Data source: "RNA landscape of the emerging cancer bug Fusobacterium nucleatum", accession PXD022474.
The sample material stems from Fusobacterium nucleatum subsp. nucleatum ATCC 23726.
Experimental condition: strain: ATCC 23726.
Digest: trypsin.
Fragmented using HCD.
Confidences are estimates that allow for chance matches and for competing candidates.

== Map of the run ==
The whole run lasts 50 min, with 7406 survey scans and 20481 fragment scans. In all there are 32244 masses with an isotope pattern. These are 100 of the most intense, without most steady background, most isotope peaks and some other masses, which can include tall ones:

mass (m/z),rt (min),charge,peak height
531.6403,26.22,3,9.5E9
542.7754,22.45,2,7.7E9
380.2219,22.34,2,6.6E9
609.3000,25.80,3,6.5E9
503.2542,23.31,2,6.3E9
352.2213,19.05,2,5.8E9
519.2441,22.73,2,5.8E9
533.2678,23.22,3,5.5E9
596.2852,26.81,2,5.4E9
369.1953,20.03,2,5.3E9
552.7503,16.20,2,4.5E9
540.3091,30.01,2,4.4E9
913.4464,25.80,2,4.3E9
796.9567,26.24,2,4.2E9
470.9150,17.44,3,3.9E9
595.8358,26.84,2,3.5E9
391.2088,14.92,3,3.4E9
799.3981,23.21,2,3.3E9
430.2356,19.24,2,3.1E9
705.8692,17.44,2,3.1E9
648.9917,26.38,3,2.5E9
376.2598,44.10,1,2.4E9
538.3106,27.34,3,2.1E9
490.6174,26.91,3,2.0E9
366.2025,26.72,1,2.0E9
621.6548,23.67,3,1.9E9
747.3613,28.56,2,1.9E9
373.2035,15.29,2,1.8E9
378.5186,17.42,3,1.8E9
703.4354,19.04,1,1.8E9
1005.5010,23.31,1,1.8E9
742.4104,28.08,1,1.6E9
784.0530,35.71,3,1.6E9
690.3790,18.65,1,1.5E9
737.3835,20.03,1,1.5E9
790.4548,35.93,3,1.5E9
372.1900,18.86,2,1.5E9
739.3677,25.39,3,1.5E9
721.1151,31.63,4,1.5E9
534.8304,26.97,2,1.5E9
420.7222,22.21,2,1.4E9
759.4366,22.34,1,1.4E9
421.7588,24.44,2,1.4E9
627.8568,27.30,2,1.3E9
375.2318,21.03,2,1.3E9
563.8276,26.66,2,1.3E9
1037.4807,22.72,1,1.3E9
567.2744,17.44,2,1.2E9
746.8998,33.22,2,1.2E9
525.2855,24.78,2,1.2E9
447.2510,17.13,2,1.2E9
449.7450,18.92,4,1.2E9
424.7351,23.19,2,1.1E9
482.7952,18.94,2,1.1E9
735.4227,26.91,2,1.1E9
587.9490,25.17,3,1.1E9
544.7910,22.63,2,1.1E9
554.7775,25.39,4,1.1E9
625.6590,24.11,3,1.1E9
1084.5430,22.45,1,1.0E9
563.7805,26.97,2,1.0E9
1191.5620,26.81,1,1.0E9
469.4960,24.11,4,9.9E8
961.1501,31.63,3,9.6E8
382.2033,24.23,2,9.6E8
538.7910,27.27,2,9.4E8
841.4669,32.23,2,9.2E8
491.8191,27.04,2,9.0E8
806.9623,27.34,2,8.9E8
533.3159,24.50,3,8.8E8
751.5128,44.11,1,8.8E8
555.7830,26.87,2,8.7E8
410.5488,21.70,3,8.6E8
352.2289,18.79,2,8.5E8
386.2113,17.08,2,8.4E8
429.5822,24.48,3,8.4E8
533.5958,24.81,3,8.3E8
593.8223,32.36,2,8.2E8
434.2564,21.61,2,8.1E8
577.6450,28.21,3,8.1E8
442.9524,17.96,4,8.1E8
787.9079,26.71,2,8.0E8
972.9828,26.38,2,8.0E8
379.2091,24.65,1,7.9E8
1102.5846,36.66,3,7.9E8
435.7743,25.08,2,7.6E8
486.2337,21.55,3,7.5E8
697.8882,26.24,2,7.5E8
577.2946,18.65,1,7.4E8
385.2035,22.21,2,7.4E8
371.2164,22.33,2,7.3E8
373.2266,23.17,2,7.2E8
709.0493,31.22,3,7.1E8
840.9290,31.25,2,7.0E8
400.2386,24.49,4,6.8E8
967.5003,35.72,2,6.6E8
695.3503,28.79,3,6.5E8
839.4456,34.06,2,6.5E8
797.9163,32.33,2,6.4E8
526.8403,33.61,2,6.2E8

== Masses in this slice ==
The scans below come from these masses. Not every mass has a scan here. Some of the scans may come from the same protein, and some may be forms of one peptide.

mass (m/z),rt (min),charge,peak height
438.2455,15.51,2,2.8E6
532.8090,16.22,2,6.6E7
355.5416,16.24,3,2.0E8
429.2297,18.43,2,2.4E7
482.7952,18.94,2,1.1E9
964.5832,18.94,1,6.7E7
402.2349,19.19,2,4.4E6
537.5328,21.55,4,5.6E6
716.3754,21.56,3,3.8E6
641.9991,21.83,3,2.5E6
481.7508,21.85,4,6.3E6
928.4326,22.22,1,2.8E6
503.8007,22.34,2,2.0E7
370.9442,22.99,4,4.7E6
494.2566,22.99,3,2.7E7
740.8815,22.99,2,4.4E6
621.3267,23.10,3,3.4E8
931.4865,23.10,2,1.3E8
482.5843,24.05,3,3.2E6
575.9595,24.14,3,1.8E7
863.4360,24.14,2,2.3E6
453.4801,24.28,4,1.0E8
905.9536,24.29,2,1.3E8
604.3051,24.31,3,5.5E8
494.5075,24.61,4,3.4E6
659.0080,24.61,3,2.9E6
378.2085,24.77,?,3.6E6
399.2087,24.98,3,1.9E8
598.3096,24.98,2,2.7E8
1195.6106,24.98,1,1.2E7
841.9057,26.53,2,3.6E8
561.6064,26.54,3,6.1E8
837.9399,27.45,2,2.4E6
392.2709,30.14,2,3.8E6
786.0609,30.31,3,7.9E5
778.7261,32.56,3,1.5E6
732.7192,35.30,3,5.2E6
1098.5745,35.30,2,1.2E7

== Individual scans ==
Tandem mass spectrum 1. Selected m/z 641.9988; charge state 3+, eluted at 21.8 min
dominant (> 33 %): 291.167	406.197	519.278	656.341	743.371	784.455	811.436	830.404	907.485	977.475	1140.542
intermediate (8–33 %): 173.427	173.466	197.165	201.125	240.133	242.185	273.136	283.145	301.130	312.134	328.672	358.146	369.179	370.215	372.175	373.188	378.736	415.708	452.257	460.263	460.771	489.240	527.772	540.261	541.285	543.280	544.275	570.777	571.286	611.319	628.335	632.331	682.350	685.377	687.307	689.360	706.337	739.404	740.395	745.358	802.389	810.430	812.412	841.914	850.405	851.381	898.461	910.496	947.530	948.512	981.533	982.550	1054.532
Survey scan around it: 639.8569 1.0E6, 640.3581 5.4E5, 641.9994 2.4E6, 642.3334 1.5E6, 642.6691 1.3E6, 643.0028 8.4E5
Top candidate: KIKEEGVYFSSHIDGSK
Estimated probability: 99%
Other contenders: -
Source protein: Queuine tRNA-ribosyltransferase (tgt, Q8RDN0)
Peak assignments: 242.185 is b2 | 291.167 is y3 | 312.134 is int SSH | 328.672 is y6++ | 406.197 is y4 | 415.708 is y8++ | 489.240 is y9++ | 519.278 is y5 | 570.777 is y10++ | 656.341 is y6 | 685.377 is b6 | 743.371 is y7 | 784.455 is b7 | 830.404 is y8 | 841.914 is y15++ | 898.461 is y16++ | 947.530 is b8 | 977.475 is y9 | 1140.542 is y10

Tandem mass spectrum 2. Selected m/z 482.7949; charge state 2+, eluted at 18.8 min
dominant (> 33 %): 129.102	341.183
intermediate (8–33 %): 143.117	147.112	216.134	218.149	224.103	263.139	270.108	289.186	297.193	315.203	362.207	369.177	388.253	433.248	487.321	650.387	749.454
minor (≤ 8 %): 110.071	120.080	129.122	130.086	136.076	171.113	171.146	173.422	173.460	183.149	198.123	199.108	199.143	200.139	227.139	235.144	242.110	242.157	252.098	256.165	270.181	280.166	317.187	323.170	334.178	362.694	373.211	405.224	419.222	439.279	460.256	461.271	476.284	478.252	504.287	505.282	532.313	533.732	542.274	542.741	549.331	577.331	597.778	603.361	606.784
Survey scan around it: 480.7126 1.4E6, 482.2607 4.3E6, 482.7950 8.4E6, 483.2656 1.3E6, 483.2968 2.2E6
Top candidate: SKVYVVAAK
Estimated probability: 99%
Other contenders: -
Source protein: Acetyl-CoA C-acetyltransferase (atoB, D5RE94)
Peak assignments: 129.102 is y1-H2O | 130.086 is y1-NH3 | 136.076 is Imm-Y | 147.112 is y1 | 198.123 is b2-H2O | 199.108 is b2-NH3 | 200.139 is y2-H2O | 216.134 is b2 | 218.149 is y2 | 270.181 is int VVA | 280.166 is b5-H2O++ | 289.186 is y3 | 297.193 is b3-H2O | 315.203 is b3 | 317.187 is y6-NH3++ | 362.207 is int VYV | 388.253 is y4 | 439.279 is y8++ | 460.256 is b4-H2O | 487.321 is y5 | 577.331 is b5 | 650.387 is y6 | 749.454 is y7

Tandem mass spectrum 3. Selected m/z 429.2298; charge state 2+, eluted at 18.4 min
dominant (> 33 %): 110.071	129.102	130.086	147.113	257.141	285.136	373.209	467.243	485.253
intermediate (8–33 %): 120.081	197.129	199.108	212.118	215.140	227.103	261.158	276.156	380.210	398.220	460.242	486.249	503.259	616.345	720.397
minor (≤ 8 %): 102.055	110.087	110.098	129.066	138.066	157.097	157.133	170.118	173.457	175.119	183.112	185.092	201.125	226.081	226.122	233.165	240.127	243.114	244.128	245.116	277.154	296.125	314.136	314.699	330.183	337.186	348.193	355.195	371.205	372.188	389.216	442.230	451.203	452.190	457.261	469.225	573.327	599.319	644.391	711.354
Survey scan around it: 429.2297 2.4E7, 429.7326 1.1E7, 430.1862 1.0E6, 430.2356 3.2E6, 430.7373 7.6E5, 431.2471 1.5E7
Top candidate: HFISPEK
Estimated probability: 99%
Other contenders: -
Source protein: Queuine tRNA-ribosyltransferase (tgt, Q8RDN0)
Peak assignments: 102.055 is Imm-E | 110.071 is Imm-H | 120.081 is Imm-F | 129.102 is y1-H2O | 130.086 is y1-NH3 | 147.113 is y1 | 157.097 is int SP-CO | 183.112 is int IS-H2O | 185.092 is int SP | 199.108 is int PE-CO | 201.125 is int IS | 227.103 is int PE | 257.141 is a2 | 276.156 is y2 | 285.136 is b2 | 296.125 is int SPE-H2O | 314.136 is int SPE | 330.183 is int FIS-H2O | 348.193 is int FIS | 355.195 is y3-H2O | 373.209 is y3 | 380.210 is b3-H2O | 398.220 is b3 | 442.230 is y4-H2O | 457.261 is a4 | 460.242 is y4 | 467.243 is b4-H2O | 485.253 is b4 | 573.327 is y5 | 711.354 is b6 | 720.397 is y6

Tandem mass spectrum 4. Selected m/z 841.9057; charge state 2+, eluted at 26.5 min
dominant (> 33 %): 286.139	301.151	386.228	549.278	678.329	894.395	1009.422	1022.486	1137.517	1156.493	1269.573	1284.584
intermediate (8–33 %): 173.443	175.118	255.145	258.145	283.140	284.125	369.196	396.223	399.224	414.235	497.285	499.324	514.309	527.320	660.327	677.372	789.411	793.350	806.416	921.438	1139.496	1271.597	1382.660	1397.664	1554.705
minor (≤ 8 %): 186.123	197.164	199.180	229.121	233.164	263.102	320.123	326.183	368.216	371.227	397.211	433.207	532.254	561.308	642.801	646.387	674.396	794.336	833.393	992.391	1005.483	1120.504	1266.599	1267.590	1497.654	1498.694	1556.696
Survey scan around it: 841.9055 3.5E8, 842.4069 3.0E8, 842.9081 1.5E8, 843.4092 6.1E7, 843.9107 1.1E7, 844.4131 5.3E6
Top candidate: KGDIIFDTDEYPNR
Estimated probability: 99%
Other contenders: -
Source protein: Acetyl-CoA C-acetyltransferase (atoB, D5RE94)
Peak assignments: 175.118 is y1 | 186.123 is b2 | 263.102 is int FD | 283.140 is b3-H2O | 284.125 is b3-NH3 | 286.139 is int GDI | 301.151 is b3 | 396.223 is b4-H2O | 397.211 is b4-NH3 | 399.224 is int GDII | 414.235 is b4 | 499.324 is a5 | 527.320 is b5 | 532.254 is y4-NH3 | 549.278 is y4 | 678.329 is y5 | 789.411 is b7 | 793.350 is y6 | 833.393 is precursor-NH3++ | 894.395 is y7 | 992.391 is y8-NH3 | 1005.483 is b9 | 1009.422 is y8 | 1156.493 is y9 | 1269.573 is y10 | 1382.660 is y11 | 1554.705 is y13

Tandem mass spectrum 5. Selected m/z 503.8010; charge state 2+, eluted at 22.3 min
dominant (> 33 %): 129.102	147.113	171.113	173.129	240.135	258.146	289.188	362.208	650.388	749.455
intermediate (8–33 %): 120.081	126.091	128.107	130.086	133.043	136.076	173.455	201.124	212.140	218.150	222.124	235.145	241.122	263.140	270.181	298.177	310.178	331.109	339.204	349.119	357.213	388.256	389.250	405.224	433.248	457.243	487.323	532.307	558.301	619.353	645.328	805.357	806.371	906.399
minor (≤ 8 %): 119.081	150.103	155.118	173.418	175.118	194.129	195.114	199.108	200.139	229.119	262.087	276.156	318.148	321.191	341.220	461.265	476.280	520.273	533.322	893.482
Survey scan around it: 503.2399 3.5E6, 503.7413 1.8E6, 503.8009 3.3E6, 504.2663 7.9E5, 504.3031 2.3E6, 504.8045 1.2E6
Relative to scan 2, this peptide measures about 42.01 Da heavier. The peaks in common include that scan's y1, y2, y3, y4, y5, y6 and y7. Moved by the same mass: that scan's b2 to 258.146, b3 to 357.213.
Top candidate: [+42.0106]-SKVYVVAAK
Estimated probability: 99%
Other contenders: -
Source protein: Acetyl-CoA C-acetyltransferase (atoB, D5RE94)
Peak assignments: 129.102 is y1-H2O | 130.086 is y1-NH3 | 136.076 is Imm-Y | 147.113 is y1 | 171.113 is int VA | 200.139 is y2-H2O | 201.124 is y2-NH3 | 218.150 is y2 | 235.145 is int VY-CO | 240.135 is b2-H2O | 258.146 is b2 | 263.140 is int VY | 270.181 is int VVA | 289.188 is y3 | 310.178 is b5++ | 339.204 is b3-H2O | 341.220 is int VVAA | 357.213 is b3 | 362.208 is int VYV | 388.256 is y4 | 433.248 is int YVVA | 487.323 is y5 | 520.273 is b4 | 650.388 is y6 | 749.455 is y7

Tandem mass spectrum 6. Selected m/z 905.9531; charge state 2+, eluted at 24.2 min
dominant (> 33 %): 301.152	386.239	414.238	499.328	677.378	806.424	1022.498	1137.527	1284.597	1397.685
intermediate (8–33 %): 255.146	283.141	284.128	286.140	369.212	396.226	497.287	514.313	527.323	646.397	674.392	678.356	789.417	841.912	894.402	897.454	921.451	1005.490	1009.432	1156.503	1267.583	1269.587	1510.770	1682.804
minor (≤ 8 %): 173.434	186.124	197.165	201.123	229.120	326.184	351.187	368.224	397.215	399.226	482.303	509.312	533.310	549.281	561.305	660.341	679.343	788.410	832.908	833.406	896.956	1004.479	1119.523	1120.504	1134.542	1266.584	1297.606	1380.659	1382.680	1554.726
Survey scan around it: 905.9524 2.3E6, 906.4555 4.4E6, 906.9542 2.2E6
Against scan 4, this peptide measures about 128.09 Da heavier. Recurring here: that scan's b2, b3, b4, b5, b7 and b9. Moved by the same mass: that scan's y4 to 677.378 (y5 here), y5 to 806.424 (y6 here), y6 to 921.451 (y7 here), y7 to 1022.498 (y8 here), y8 to 1137.527 (y9 here).
Top candidate: KGDIIFDTDEYPNRK
Estimated probability: 99%
Other contenders: -
Source protein: Acetyl-CoA C-acetyltransferase (atoB, D5RE94)
Peak assignments: 186.124 is b2 | 201.123 is int DI-CO | 229.120 is int DI | 283.141 is b3-H2O | 284.128 is b3-NH3 | 286.140 is int GDI | 301.152 is b3 | 396.226 is b4-H2O | 397.215 is b4-NH3 | 399.226 is int GDII | 414.238 is b4 | 497.287 is y4-NH3 | 499.328 is a5 | 509.312 is b5-H2O | 514.313 is y4 | 527.323 is b5 | 646.397 is a6 | 674.392 is b6 | 677.378 is y5 | 788.410 is y6-H2O | 789.417 is b7 | 806.424 is y6 | 832.908 is b14++ | 833.406 is y14-NH3++ | 841.912 is y14++ | 896.956 is precursor-H2O++ | 897.454 is precursor-NH3++ | 921.451 is y7 | 1004.479 is y8-H2O | 1005.490 is b9 | 1022.498 is y8 | 1119.523 is y9-H2O | 1120.504 is y9-NH3 | 1134.542 is b10 | 1137.527 is y9 | 1266.584 is y10-H2O | 1284.597 is y10 | 1297.606 is b11 | 1380.659 is y11-NH3 | 1397.685 is y11 | 1510.770 is y12 | 1682.804 is y14

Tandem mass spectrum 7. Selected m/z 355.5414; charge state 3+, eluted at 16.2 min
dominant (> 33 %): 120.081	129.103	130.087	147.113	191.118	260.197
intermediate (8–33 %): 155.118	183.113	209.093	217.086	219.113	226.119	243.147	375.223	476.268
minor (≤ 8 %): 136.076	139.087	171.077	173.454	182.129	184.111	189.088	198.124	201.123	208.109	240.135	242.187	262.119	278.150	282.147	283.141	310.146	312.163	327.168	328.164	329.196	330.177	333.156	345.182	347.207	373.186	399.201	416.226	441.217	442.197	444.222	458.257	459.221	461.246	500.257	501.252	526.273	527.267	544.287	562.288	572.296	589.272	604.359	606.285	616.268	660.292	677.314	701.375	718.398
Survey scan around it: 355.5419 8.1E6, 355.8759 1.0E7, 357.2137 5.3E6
Top candidate: KAFNKTDLK
Estimated probability: 99%
Other contenders: -
Source protein: Acetyl-CoA C-acetyltransferase (atoB, D5RE94)
Peak assignments: 120.081 is Imm-F | 129.103 is y1-H2O | 130.087 is y1-NH3 | 147.113 is y1 | 182.129 is b2-H2O | 183.113 is b2-NH3 | 191.118 is int AF-CO | 219.113 is int AF | 242.187 is y2-H2O | 260.197 is y2 | 262.119 is int FN | 329.196 is b3-H2O | 330.177 is b3-NH3 | 333.156 is int AFN | 347.207 is b3 | 375.223 is y3 | 444.222 is b4-NH3 | 458.257 is y4-H2O | 459.221 is int NKTD | 461.246 is b4 | 476.268 is y4 | 604.359 is y5 | 701.375 is y6-NH3 | 718.398 is y6

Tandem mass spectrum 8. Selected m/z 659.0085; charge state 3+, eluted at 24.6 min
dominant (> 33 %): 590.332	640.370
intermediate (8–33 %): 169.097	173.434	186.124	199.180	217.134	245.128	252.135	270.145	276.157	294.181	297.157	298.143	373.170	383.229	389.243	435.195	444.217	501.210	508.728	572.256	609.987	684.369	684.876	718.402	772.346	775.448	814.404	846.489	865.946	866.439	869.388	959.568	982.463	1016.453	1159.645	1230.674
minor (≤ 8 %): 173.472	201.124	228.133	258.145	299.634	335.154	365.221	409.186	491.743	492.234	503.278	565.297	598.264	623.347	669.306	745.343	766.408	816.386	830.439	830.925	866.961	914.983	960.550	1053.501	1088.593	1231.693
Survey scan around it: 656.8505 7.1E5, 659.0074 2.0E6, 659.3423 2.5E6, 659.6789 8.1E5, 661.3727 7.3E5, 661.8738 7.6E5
Top candidate: FPAEYHAAELAGKPAQFK
Estimated probability: 99%
Other contenders: -
Source protein: Trigger factor (tig, Q8R5Z2)
Peak assignments: 217.134 is a2 | 245.128 is b2 | 294.181 is y2 | 297.157 is int PAQ | 373.170 is b6++ | 409.186 is int HAAE | 435.195 is b8-H2O++ | 501.210 is int AEYH | 508.728 is b9++ | 590.332 is y5 | 598.264 is int PAEYH | 609.987 is y17+++ | 684.369 is y13++ | 684.876 is y13++ M+1 | 745.343 is b6 | 775.448 is y7 | 830.439 is y15++ | 846.489 is y8 | 865.946 is y16++ | 869.388 is b8-H2O | 959.568 is y9 | 1016.453 is b9 | 1088.593 is y10 | 1159.645 is y11 | 1230.674 is y12

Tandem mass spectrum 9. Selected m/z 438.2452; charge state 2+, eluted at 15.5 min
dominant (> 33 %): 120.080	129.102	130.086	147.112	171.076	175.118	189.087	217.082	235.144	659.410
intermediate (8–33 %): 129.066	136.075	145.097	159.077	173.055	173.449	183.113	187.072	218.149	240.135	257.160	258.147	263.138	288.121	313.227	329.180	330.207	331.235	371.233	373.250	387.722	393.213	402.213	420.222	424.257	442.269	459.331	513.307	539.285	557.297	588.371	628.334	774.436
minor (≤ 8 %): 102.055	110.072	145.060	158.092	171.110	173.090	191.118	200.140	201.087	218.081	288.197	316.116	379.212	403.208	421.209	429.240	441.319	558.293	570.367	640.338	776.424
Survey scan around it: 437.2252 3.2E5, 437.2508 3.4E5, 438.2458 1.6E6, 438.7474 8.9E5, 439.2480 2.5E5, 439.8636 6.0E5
Top candidate: TDAEKLAK
Estimated probability: 99%
Other contenders: -
Source protein: Acetyl-CoA C-acetyltransferase (atoB, D5RE94)
Peak assignments: 102.055 is Imm-E | 129.102 is y1-H2O | 130.086 is y1-NH3 | 147.112 is y1 | 189.087 is a2 | 200.140 is y2-H2O | 217.082 is b2 | 218.149 is y2 | 288.121 is b3 | 316.116 is int DAE | 329.180 is int AEK | 330.207 is y6++ | 331.235 is y3 | 379.212 is y7-NH3++ | 387.722 is y7++ | 429.240 is precursor-H2O++ | 441.319 is y4-H2O | 442.269 is int AEKL | 459.331 is y4 | 570.367 is y5-H2O | 588.371 is y5 | 640.338 is b6-H2O | 659.410 is y6 | 774.436 is y7

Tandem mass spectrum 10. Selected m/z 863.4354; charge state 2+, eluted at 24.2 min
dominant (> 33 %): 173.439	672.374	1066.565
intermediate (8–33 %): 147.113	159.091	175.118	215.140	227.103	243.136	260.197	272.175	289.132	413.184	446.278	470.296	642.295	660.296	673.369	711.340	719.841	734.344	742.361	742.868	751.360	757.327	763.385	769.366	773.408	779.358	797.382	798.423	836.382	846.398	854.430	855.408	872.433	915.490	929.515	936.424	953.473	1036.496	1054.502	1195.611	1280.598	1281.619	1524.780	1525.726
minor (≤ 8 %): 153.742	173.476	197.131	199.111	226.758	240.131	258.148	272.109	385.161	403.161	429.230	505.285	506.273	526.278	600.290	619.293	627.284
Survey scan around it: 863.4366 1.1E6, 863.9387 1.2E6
Top candidate: ELC[+57.0215]KEHGVTPEWIK
Estimated probability: 99%
Other contenders: -
Source protein: Acetyl-CoA C-acetyltransferase (atoB, D5RE94)
Peak assignments: 147.113 is y1 | 159.091 is Imm-W | 215.140 is a2 | 227.103 is int PE | 243.136 is b2 | 260.197 is y2 | 289.132 is int C[+57.0215]K | 385.161 is b3-H2O | 403.161 is b3 | 413.184 is int PEW | 446.278 is y3 | 642.295 is b5-H2O | 660.296 is b5 | 672.374 is y5 | 742.361 is y12++ | 742.868 is y12++ M+1 | 773.408 is y6 | 779.358 is b6-H2O | 836.382 is b7-H2O | 854.430 is precursor-H2O++ | 929.515 is y8 | 936.424 is b8-NH3 | 1036.496 is b9-H2O | 1054.502 is b9 | 1066.565 is y9 | 1195.611 is y10 | 1280.598 is b11

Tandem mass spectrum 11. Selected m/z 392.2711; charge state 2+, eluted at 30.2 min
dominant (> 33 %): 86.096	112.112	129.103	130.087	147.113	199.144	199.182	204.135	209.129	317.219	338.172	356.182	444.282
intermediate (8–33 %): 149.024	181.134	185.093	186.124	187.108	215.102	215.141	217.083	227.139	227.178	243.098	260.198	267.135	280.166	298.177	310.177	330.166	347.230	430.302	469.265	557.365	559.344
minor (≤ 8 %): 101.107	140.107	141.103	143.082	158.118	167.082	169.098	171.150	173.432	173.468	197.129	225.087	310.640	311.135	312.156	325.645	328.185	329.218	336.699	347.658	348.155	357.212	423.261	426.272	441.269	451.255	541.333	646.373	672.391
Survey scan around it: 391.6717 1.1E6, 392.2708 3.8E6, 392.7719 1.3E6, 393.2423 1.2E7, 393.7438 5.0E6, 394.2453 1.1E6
Top candidate: ILIPSLK
Estimated probability: 98%
Other contenders: -
Source protein: Uncharacterized protein (HMPREF0397_0275, D5RAP0)
Peak assignments: 86.096 is Imm-L/I | 101.107 is Imm-K | 129.103 is y1-H2O | 130.087 is y1-NH3 | 147.113 is y1 | 199.182 is a2 | 227.178 is b2 | 260.198 is y2 | 280.166 is int IPS-H2O | 298.177 is int IPS | 329.218 is y3-H2O | 347.230 is y3 | 426.272 is y4-H2O | 444.282 is y4 | 557.365 is y5

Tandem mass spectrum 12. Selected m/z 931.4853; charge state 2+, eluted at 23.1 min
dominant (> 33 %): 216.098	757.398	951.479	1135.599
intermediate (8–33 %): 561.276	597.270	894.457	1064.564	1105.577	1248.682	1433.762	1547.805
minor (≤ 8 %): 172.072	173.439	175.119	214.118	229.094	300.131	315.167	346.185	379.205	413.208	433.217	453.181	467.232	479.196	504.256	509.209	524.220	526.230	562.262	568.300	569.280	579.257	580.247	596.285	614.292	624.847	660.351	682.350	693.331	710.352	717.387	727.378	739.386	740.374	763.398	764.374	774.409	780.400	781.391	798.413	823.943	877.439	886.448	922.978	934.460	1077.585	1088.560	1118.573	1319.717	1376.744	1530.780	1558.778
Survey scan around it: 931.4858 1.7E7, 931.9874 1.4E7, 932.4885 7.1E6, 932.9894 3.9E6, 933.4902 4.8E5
Top candidate: TNVNGGAIALGHPVGASGNR
Estimated probability: 99%
Other contenders: -
Source protein: Acetyl-CoA C-acetyltransferase (atoB, D5RE94)
Peak assignments: 172.072 is int NG | 175.119 is y1 | 214.118 is int NV | 216.098 is b2 | 229.094 is int NGG | 300.131 is int NGGA | 315.167 is b3 | 346.185 is y3 | 433.217 is y4 | 467.232 is y10-H2O++ | 504.256 is y5 | 526.230 is b6-NH3 | 561.276 is y6 | 568.300 is y12++ | 596.285 is b7-H2O | 597.270 is b7-NH3 | 614.292 is b7 | 624.847 is y13++ | 660.351 is y7 | 710.352 is b8-NH3 | 717.387 is y16++ | 727.378 is b8 | 739.386 is y8-H2O | 740.374 is y8-NH3 | 757.398 is y8 | 774.409 is y17++ | 780.400 is b9-H2O | 781.391 is b9-NH3 | 798.413 is b9 | 823.943 is y18++ | 877.439 is y9-NH3 | 894.457 is y9 | 922.978 is precursor-NH3++ | 934.460 is y10-NH3 | 951.479 is y10 | 1064.564 is y11 | 1077.585 is a12 | 1088.560 is b12-NH3 | 1105.577 is b12 | 1118.573 is y12-NH3 | 1135.599 is y12 | 1248.682 is y13 | 1319.717 is y14 | 1376.744 is y15 | 1433.762 is y16 | 1530.780 is y17-NH3 | 1547.805 is y17

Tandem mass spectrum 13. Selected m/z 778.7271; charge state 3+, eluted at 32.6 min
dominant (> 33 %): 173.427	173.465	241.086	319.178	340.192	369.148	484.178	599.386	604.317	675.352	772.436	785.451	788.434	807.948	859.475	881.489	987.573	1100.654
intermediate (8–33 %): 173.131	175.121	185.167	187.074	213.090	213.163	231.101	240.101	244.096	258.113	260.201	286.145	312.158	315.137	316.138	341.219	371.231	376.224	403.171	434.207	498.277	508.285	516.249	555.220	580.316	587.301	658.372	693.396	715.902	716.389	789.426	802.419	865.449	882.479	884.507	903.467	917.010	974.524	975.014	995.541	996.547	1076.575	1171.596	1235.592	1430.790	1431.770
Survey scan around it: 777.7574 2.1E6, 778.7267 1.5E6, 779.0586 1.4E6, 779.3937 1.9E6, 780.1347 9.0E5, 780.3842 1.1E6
Top candidate: EEQDAFALDSQLKAIAAVDSGR
Estimated probability: 98%
Other contenders: -
Source protein: Acetyl-CoA C-acetyltransferase (atoB, D5RE94)
Peak assignments: 175.121 is y1 | 231.101 is a2 | 241.086 is b2-H2O | 286.145 is int AVD | 315.137 is int QDA | 319.178 is y3 | 369.148 is b3-H2O | 434.207 is y4 | 484.178 is b4-H2O | 516.249 is y5-NH3 | 555.220 is b5-H2O | 604.317 is y6 | 658.372 is y13++ | 675.352 is y7 | 715.902 is y14++ | 772.436 is y15++ | 788.434 is y8 | 807.948 is y16++ | 859.475 is y9 | 881.489 is y17++ | 917.010 is y18++ | 974.524 is y19++ | 987.573 is y10 | 1100.654 is y11 | 1430.790 is y14

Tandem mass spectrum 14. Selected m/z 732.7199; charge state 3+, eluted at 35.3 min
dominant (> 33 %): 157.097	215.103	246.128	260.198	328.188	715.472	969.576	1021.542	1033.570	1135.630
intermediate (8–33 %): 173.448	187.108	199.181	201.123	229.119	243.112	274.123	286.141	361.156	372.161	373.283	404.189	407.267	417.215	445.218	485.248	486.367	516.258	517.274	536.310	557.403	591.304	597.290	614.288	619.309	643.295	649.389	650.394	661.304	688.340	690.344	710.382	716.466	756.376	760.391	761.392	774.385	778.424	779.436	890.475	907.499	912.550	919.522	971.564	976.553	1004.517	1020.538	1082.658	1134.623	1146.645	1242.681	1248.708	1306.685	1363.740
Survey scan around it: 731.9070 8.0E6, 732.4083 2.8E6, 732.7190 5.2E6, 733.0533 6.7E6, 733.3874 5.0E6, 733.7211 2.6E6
Top candidate: GVEYGLASLC[+57.0215]IGGGM[+15.9949]GTALILK
Estimated probability: 99%
Other contenders: -
Source protein: Acetyl-CoA C-acetyltransferase (atoB, D5RE94)
Peak assignments: 157.097 is b2 | 260.198 is y2 | 286.141 is b3 | 361.156 is int SLC[+57.0215] | 373.283 is y3 | 486.367 is y4 | 557.403 is y5 | 619.309 is b6 | 690.344 is b7 | 710.382 is y14++ | 715.472 is y7 | 890.475 is b9 | 912.550 is y10-CH4SO | 919.522 is y9 | 969.576 is y11-CH4SO | 976.553 is y10 | 1020.538 is y20++ | 1033.570 is y11 | 1082.658 is y12-CH4SO | 1146.645 is y12 | 1242.681 is y13-CH4SO | 1306.685 is y13

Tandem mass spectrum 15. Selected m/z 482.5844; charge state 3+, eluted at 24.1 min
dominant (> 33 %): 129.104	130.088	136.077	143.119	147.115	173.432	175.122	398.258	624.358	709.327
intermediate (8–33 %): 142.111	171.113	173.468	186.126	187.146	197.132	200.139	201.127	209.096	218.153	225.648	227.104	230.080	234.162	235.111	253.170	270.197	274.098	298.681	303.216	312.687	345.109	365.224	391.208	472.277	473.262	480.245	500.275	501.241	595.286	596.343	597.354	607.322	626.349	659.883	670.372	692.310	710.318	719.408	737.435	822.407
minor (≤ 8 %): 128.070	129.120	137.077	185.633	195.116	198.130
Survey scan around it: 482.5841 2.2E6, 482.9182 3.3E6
Top candidate: LRQPELNDDFAK
Estimated probability: 99%
Other contenders: -
Source protein: Trigger factor (tig, Q8R5Z2)
Peak assignments: 129.104 is y1-H2O | 130.088 is y1-NH3 | 147.115 is y1 | 201.127 is y2-NH3 | 209.096 is int PE-H2O | 218.153 is y2 | 227.104 is int PE | 230.080 is int ND | 253.170 is b2-NH3 | 270.197 is b2 | 312.687 is b5++ | 345.109 is int NDD | 365.224 is y3 | 398.258 is b3 | 480.245 is y4 | 595.286 is y5 | 607.322 is b5-NH3 | 624.358 is b5 | 692.310 is y6-NH3 | 709.327 is y6 | 737.435 is b6 | 822.407 is y7

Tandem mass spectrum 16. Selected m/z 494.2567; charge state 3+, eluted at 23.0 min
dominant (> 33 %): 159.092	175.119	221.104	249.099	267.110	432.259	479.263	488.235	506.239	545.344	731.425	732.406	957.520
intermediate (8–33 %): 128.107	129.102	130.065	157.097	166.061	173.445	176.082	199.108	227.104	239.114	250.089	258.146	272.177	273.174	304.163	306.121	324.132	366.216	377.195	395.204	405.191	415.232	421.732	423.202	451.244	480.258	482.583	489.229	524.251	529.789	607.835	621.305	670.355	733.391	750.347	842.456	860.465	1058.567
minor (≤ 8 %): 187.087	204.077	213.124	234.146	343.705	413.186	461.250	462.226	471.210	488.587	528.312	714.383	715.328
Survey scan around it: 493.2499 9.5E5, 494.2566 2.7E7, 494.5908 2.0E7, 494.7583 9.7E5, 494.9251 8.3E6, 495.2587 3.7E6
Top candidate: EHGVTPEWIKER
Estimated probability: 99%
Other contenders: -
Source protein: Acetyl-CoA C-acetyltransferase (atoB, D5RE94)
Peak assignments: 129.102 is int GV-CO | 157.097 is int GV | 159.092 is Imm-W | 175.119 is y1 | 199.108 is int TP | 227.104 is int PE | 239.114 is a2 | 249.099 is b2-H2O | 258.146 is int KE | 267.110 is b2 | 273.174 is y4++ | 304.163 is y2 | 306.121 is b3-H2O | 324.132 is b3 | 366.216 is y5++ | 395.204 is a4 | 405.191 is b4-H2O | 413.186 is int PEW | 415.232 is y3-NH3 | 421.732 is y6-H2O++ | 423.202 is b4 | 432.259 is y3 | 451.244 is y11+++ | 479.263 is y7++ | 488.587 is precursor-NH3+++ | 506.239 is b5-H2O | 524.251 is b5 | 529.789 is y8++ | 545.344 is y4 | 607.835 is y10++ | 621.305 is b6 | 731.425 is y5 | 750.347 is b7 | 842.456 is y6-H2O | 860.465 is y6 | 957.520 is y7 | 1058.567 is y8

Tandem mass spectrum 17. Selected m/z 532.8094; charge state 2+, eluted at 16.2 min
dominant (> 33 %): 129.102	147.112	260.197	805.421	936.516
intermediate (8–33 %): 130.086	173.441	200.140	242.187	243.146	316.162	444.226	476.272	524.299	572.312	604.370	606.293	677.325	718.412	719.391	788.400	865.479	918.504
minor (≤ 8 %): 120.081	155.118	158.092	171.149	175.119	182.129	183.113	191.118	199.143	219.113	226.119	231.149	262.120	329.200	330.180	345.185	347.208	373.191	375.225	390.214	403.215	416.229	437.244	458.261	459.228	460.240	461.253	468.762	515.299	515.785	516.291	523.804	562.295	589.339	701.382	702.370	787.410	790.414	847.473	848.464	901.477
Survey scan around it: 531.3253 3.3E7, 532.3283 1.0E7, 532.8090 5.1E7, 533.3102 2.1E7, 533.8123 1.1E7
The same neutral mass as scan 7, in a different charge state and at about the same time. The peaks in common include scan 7's b3, b4, y1, y2, y3, y4, y5 and y6.
Top candidate: KAFNKTDLK
Estimated probability: 99%
Other contenders: -
Source protein: Acetyl-CoA C-acetyltransferase (atoB, D5RE94)
Peak assignments: 120.081 is Imm-F | 129.102 is y1-H2O | 130.086 is y1-NH3 | 147.112 is y1 | 182.129 is b2-H2O | 183.113 is b2-NH3 | 191.118 is int AF-CO | 200.140 is b2 | 219.113 is int AF | 242.187 is y2-H2O | 243.146 is int NK | 260.197 is y2 | 262.120 is int FN | 329.200 is b3-H2O | 330.180 is b3-NH3 | 347.208 is b3 | 375.225 is y3 | 390.214 is int FNK | 403.215 is b7++ | 444.226 is b4-NH3 | 458.261 is y4-H2O | 461.253 is b4 | 468.762 is y8++ | 476.272 is y4 | 523.804 is precursor-H2O++ | 524.299 is precursor-NH3++ | 604.370 is y5 | 701.382 is y6-NH3 | 718.412 is y6 | 787.410 is b7-H2O | 788.400 is b7-NH3 | 805.421 is b7 | 847.473 is y7-H2O | 865.479 is y7 | 901.477 is b8-NH3 | 918.504 is b8 | 936.516 is y8

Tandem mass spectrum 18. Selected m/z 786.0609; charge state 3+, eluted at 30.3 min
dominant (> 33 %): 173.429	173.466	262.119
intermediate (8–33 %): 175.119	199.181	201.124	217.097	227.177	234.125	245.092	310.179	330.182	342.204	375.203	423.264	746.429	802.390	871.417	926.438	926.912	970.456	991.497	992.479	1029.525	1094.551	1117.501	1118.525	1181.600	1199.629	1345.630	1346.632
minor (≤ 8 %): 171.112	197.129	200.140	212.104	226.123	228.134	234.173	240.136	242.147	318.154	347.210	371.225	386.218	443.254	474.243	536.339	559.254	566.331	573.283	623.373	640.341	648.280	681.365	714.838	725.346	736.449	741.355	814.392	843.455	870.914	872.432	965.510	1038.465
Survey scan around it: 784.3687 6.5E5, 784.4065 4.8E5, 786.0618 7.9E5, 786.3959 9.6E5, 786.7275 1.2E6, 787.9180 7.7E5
Top candidate: FNIIQNSDDKSENDISILYK
Estimated probability: 99%
Other contenders: -
Source protein: Uncharacterized protein (HMPREF0397_0275, D5RAP0)
Peak assignments: 234.125 is a2 | 245.092 is b2-NH3 | 262.119 is b2 | 310.179 is y2 | 347.210 is a3 | 375.203 is b3 | 423.264 is y3 | 536.339 is y4 | 623.373 is y5 | 736.449 is y6 | 870.914 is y15++ | 871.417 is y15++ M+1 | 926.438 is y16-NH3++ | 991.497 is y17++ | 1094.551 is y9 | 1181.600 is y10

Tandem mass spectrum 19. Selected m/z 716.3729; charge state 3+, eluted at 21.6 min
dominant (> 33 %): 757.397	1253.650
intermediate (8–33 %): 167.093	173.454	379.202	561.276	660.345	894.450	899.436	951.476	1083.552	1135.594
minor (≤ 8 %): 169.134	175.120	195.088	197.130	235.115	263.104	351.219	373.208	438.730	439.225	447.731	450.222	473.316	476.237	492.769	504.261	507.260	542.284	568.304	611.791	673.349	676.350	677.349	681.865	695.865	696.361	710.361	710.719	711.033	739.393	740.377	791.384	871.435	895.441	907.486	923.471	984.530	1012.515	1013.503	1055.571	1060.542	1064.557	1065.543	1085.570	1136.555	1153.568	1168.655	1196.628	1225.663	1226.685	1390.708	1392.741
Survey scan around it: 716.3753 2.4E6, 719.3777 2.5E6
Against scan 12, the neutral mass is about 285.14 Da heavier. Recurring here: scan 12's y6, y7, y8, y9, y10, y11, y12 and y12++. Moved by the same mass: that scan's b7 to 899.436 (b9 here), b8 to 1012.515 (b10 here), b9 to 1083.552 (b11 here), b12 to 1390.708 (b14 here).
Top candidate: ERTNVNGGAIALGHPVGASGNR
Estimated probability: 90%
Other contenders: -
Source protein: Acetyl-CoA C-acetyltransferase (atoB, D5RE94)
Peak assignments: 167.093 is int GH-CO | 169.134 is int PV-CO | 175.120 is y1 | 195.088 is int GH | 197.130 is int PV | 379.202 is y8++ | 438.730 is y9-H2O++ | 439.225 is y9-NH3++ | 447.731 is y9++ | 450.222 is b9++ | 476.237 is y10++ | 504.261 is y5 | 542.284 is b11++ | 561.276 is y6 | 568.304 is y12++ | 660.345 is y7 | 695.865 is b14++ | 696.361 is b14++ M+1 | 710.361 is precursor-H2O+++ | 739.393 is y8-H2O | 740.377 is y8-NH3 | 757.397 is y8 | 871.435 is a9 | 894.450 is y9 | 899.436 is b9 | 951.476 is y10 | 984.530 is a10 | 1012.515 is b10 | 1064.557 is y11 | 1065.543 is b11-H2O | 1083.552 is b11 | 1135.594 is y12 | 1196.628 is b12 | 1225.663 is a13 | 1253.650 is b13 | 1390.708 is b14

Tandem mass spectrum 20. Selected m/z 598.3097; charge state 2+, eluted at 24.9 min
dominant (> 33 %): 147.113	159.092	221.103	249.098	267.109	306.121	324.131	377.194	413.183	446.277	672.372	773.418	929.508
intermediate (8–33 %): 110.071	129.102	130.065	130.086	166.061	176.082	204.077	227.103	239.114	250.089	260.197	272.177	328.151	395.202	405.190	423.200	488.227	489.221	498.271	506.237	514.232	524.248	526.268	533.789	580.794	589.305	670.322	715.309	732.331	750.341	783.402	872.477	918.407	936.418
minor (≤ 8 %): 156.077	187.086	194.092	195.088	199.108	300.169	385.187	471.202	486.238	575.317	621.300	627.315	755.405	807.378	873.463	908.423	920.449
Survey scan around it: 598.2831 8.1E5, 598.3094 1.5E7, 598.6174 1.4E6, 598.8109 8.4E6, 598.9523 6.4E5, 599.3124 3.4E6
Compared with scan 16, the neutral mass is about 285.14 Da lighter. Shared peaks include scan 16's b2, b3, b4, b5, b6 and b7. Shifted by that mass: scan 16's y3 to 147.113 (y1 here), y4 to 260.197 (y2 here), y5 to 446.277 (y3 here), y6 to 575.317 (y4 here), y7 to 672.372 (y5 here).
Top candidate: EHGVTPEWIK
Estimated probability: 99%
Other contenders: -
Source protein: Acetyl-CoA C-acetyltransferase (atoB, D5RE94)
Peak assignments: 110.071 is Imm-H | 129.102 is y1-H2O | 130.086 is y1-NH3 | 147.113 is y1 | 159.092 is Imm-W | 195.088 is int HG | 199.108 is int TP | 227.103 is int PE | 239.114 is a2 | 249.098 is b2-H2O | 260.197 is y2 | 267.109 is b2 | 272.177 is int WI-CO | 300.169 is int WI | 306.121 is b3-H2O | 324.131 is b3 | 328.151 is int TPE | 395.202 is a4 | 405.190 is b4-H2O | 413.183 is int PEW | 423.200 is b4 | 446.277 is y3 | 506.237 is b5-H2O | 514.232 is int TPEW | 524.248 is b5 | 526.268 is int PEWI | 533.789 is y9++ | 575.317 is y4 | 589.305 is precursor-H2O++ | 621.300 is b6 | 672.372 is y5 | 732.331 is b7-H2O | 750.341 is b7 | 755.405 is y6-H2O | 773.418 is y6 | 908.423 is a8 | 918.407 is b8-H2O | 929.508 is y8 | 936.418 is b8

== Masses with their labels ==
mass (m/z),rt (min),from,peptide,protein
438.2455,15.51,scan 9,TDAEKLAK,atoB
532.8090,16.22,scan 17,KAFNKTDLK,atoB
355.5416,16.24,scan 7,KAFNKTDLK,atoB
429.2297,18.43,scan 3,HFISPEK,tgt
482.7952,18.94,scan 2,SKVYVVAAK,atoB
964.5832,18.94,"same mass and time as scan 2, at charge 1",SKVYVVAAK,atoB
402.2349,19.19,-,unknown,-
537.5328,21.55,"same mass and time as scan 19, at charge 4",ERTNVNGGAIALGHPVGASGNR,atoB
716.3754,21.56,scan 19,ERTNVNGGAIALGHPVGASGNR,atoB
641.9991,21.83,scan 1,KIKEEGVYFSSHIDGSK,tgt
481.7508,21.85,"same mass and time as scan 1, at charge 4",KIKEEGVYFSSHIDGSK,tgt
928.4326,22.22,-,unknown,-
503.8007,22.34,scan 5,[+42.0106]-SKVYVVAAK,atoB
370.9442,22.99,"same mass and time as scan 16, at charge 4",EHGVTPEWIKER,atoB
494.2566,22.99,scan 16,EHGVTPEWIKER,atoB
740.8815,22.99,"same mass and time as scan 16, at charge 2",EHGVTPEWIKER,atoB
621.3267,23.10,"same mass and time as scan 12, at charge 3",TNVNGGAIALGHPVGASGNR,atoB
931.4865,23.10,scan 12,TNVNGGAIALGHPVGASGNR,atoB
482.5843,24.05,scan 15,LRQPELNDDFAK,tig
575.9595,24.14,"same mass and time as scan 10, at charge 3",ELC[+57.0215]KEHGVTPEWIK,atoB
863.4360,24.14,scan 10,ELC[+57.0215]KEHGVTPEWIK,atoB
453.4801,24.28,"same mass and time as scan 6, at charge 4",KGDIIFDTDEYPNRK,atoB
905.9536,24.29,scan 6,KGDIIFDTDEYPNRK,atoB
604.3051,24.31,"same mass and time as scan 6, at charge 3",KGDIIFDTDEYPNRK,atoB
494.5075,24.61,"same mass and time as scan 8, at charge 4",FPAEYHAAELAGKPAQFK,tig
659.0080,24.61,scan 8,FPAEYHAAELAGKPAQFK,tig
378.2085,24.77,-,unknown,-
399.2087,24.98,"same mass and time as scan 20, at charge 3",EHGVTPEWIK,atoB
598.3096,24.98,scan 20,EHGVTPEWIK,atoB
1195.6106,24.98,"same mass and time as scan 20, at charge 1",EHGVTPEWIK,atoB
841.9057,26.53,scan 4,KGDIIFDTDEYPNR,atoB
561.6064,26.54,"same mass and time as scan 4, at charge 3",KGDIIFDTDEYPNR,atoB
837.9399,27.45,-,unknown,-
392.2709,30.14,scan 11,ILIPSLK,Uncharacterized protein (D5RAP0)
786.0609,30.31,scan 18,FNIIQNSDDKSENDISILYK,Uncharacterized protein (D5RAP0)
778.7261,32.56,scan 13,EEQDAFALDSQLKAIAAVDSGR,atoB
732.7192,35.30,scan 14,GVEYGLASLC[+57.0215]IGGGM[+15.9949]GTALILK,atoB
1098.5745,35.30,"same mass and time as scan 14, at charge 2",GVEYGLASLC[+57.0215]IGGGM[+15.9949]GTALILK,atoB

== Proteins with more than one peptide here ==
- Scans 1 and 3: 2 peptides of Queuine tRNA-ribosyltransferase (tgt, Q8RDN0). These scans cover residues 107-130 of its 373 residues.
- Scans 2, 4, 5, 6, 7, 9, 10, 12, 13, 14, 16, 17, 19 and 20: 12 peptides of Acetyl-CoA C-acetyltransferase (atoB, D5RE94). These scans cover residues 2-10, 174-195, 209-231, 299-307, 330-365 and 378-399 of its 402 residues.
- Scans 8 and 15: 2 peptides of Trigger factor (tig, Q8R5Z2). These scans cover residues 218-235 and 244-255 of its 429 residues.
- Scans 11 and 18: 2 peptides of Uncharacterized protein (HMPREF0397_0275, D5RAP0). These scans cover residues 185-191 and 221-240 of its 414 residues.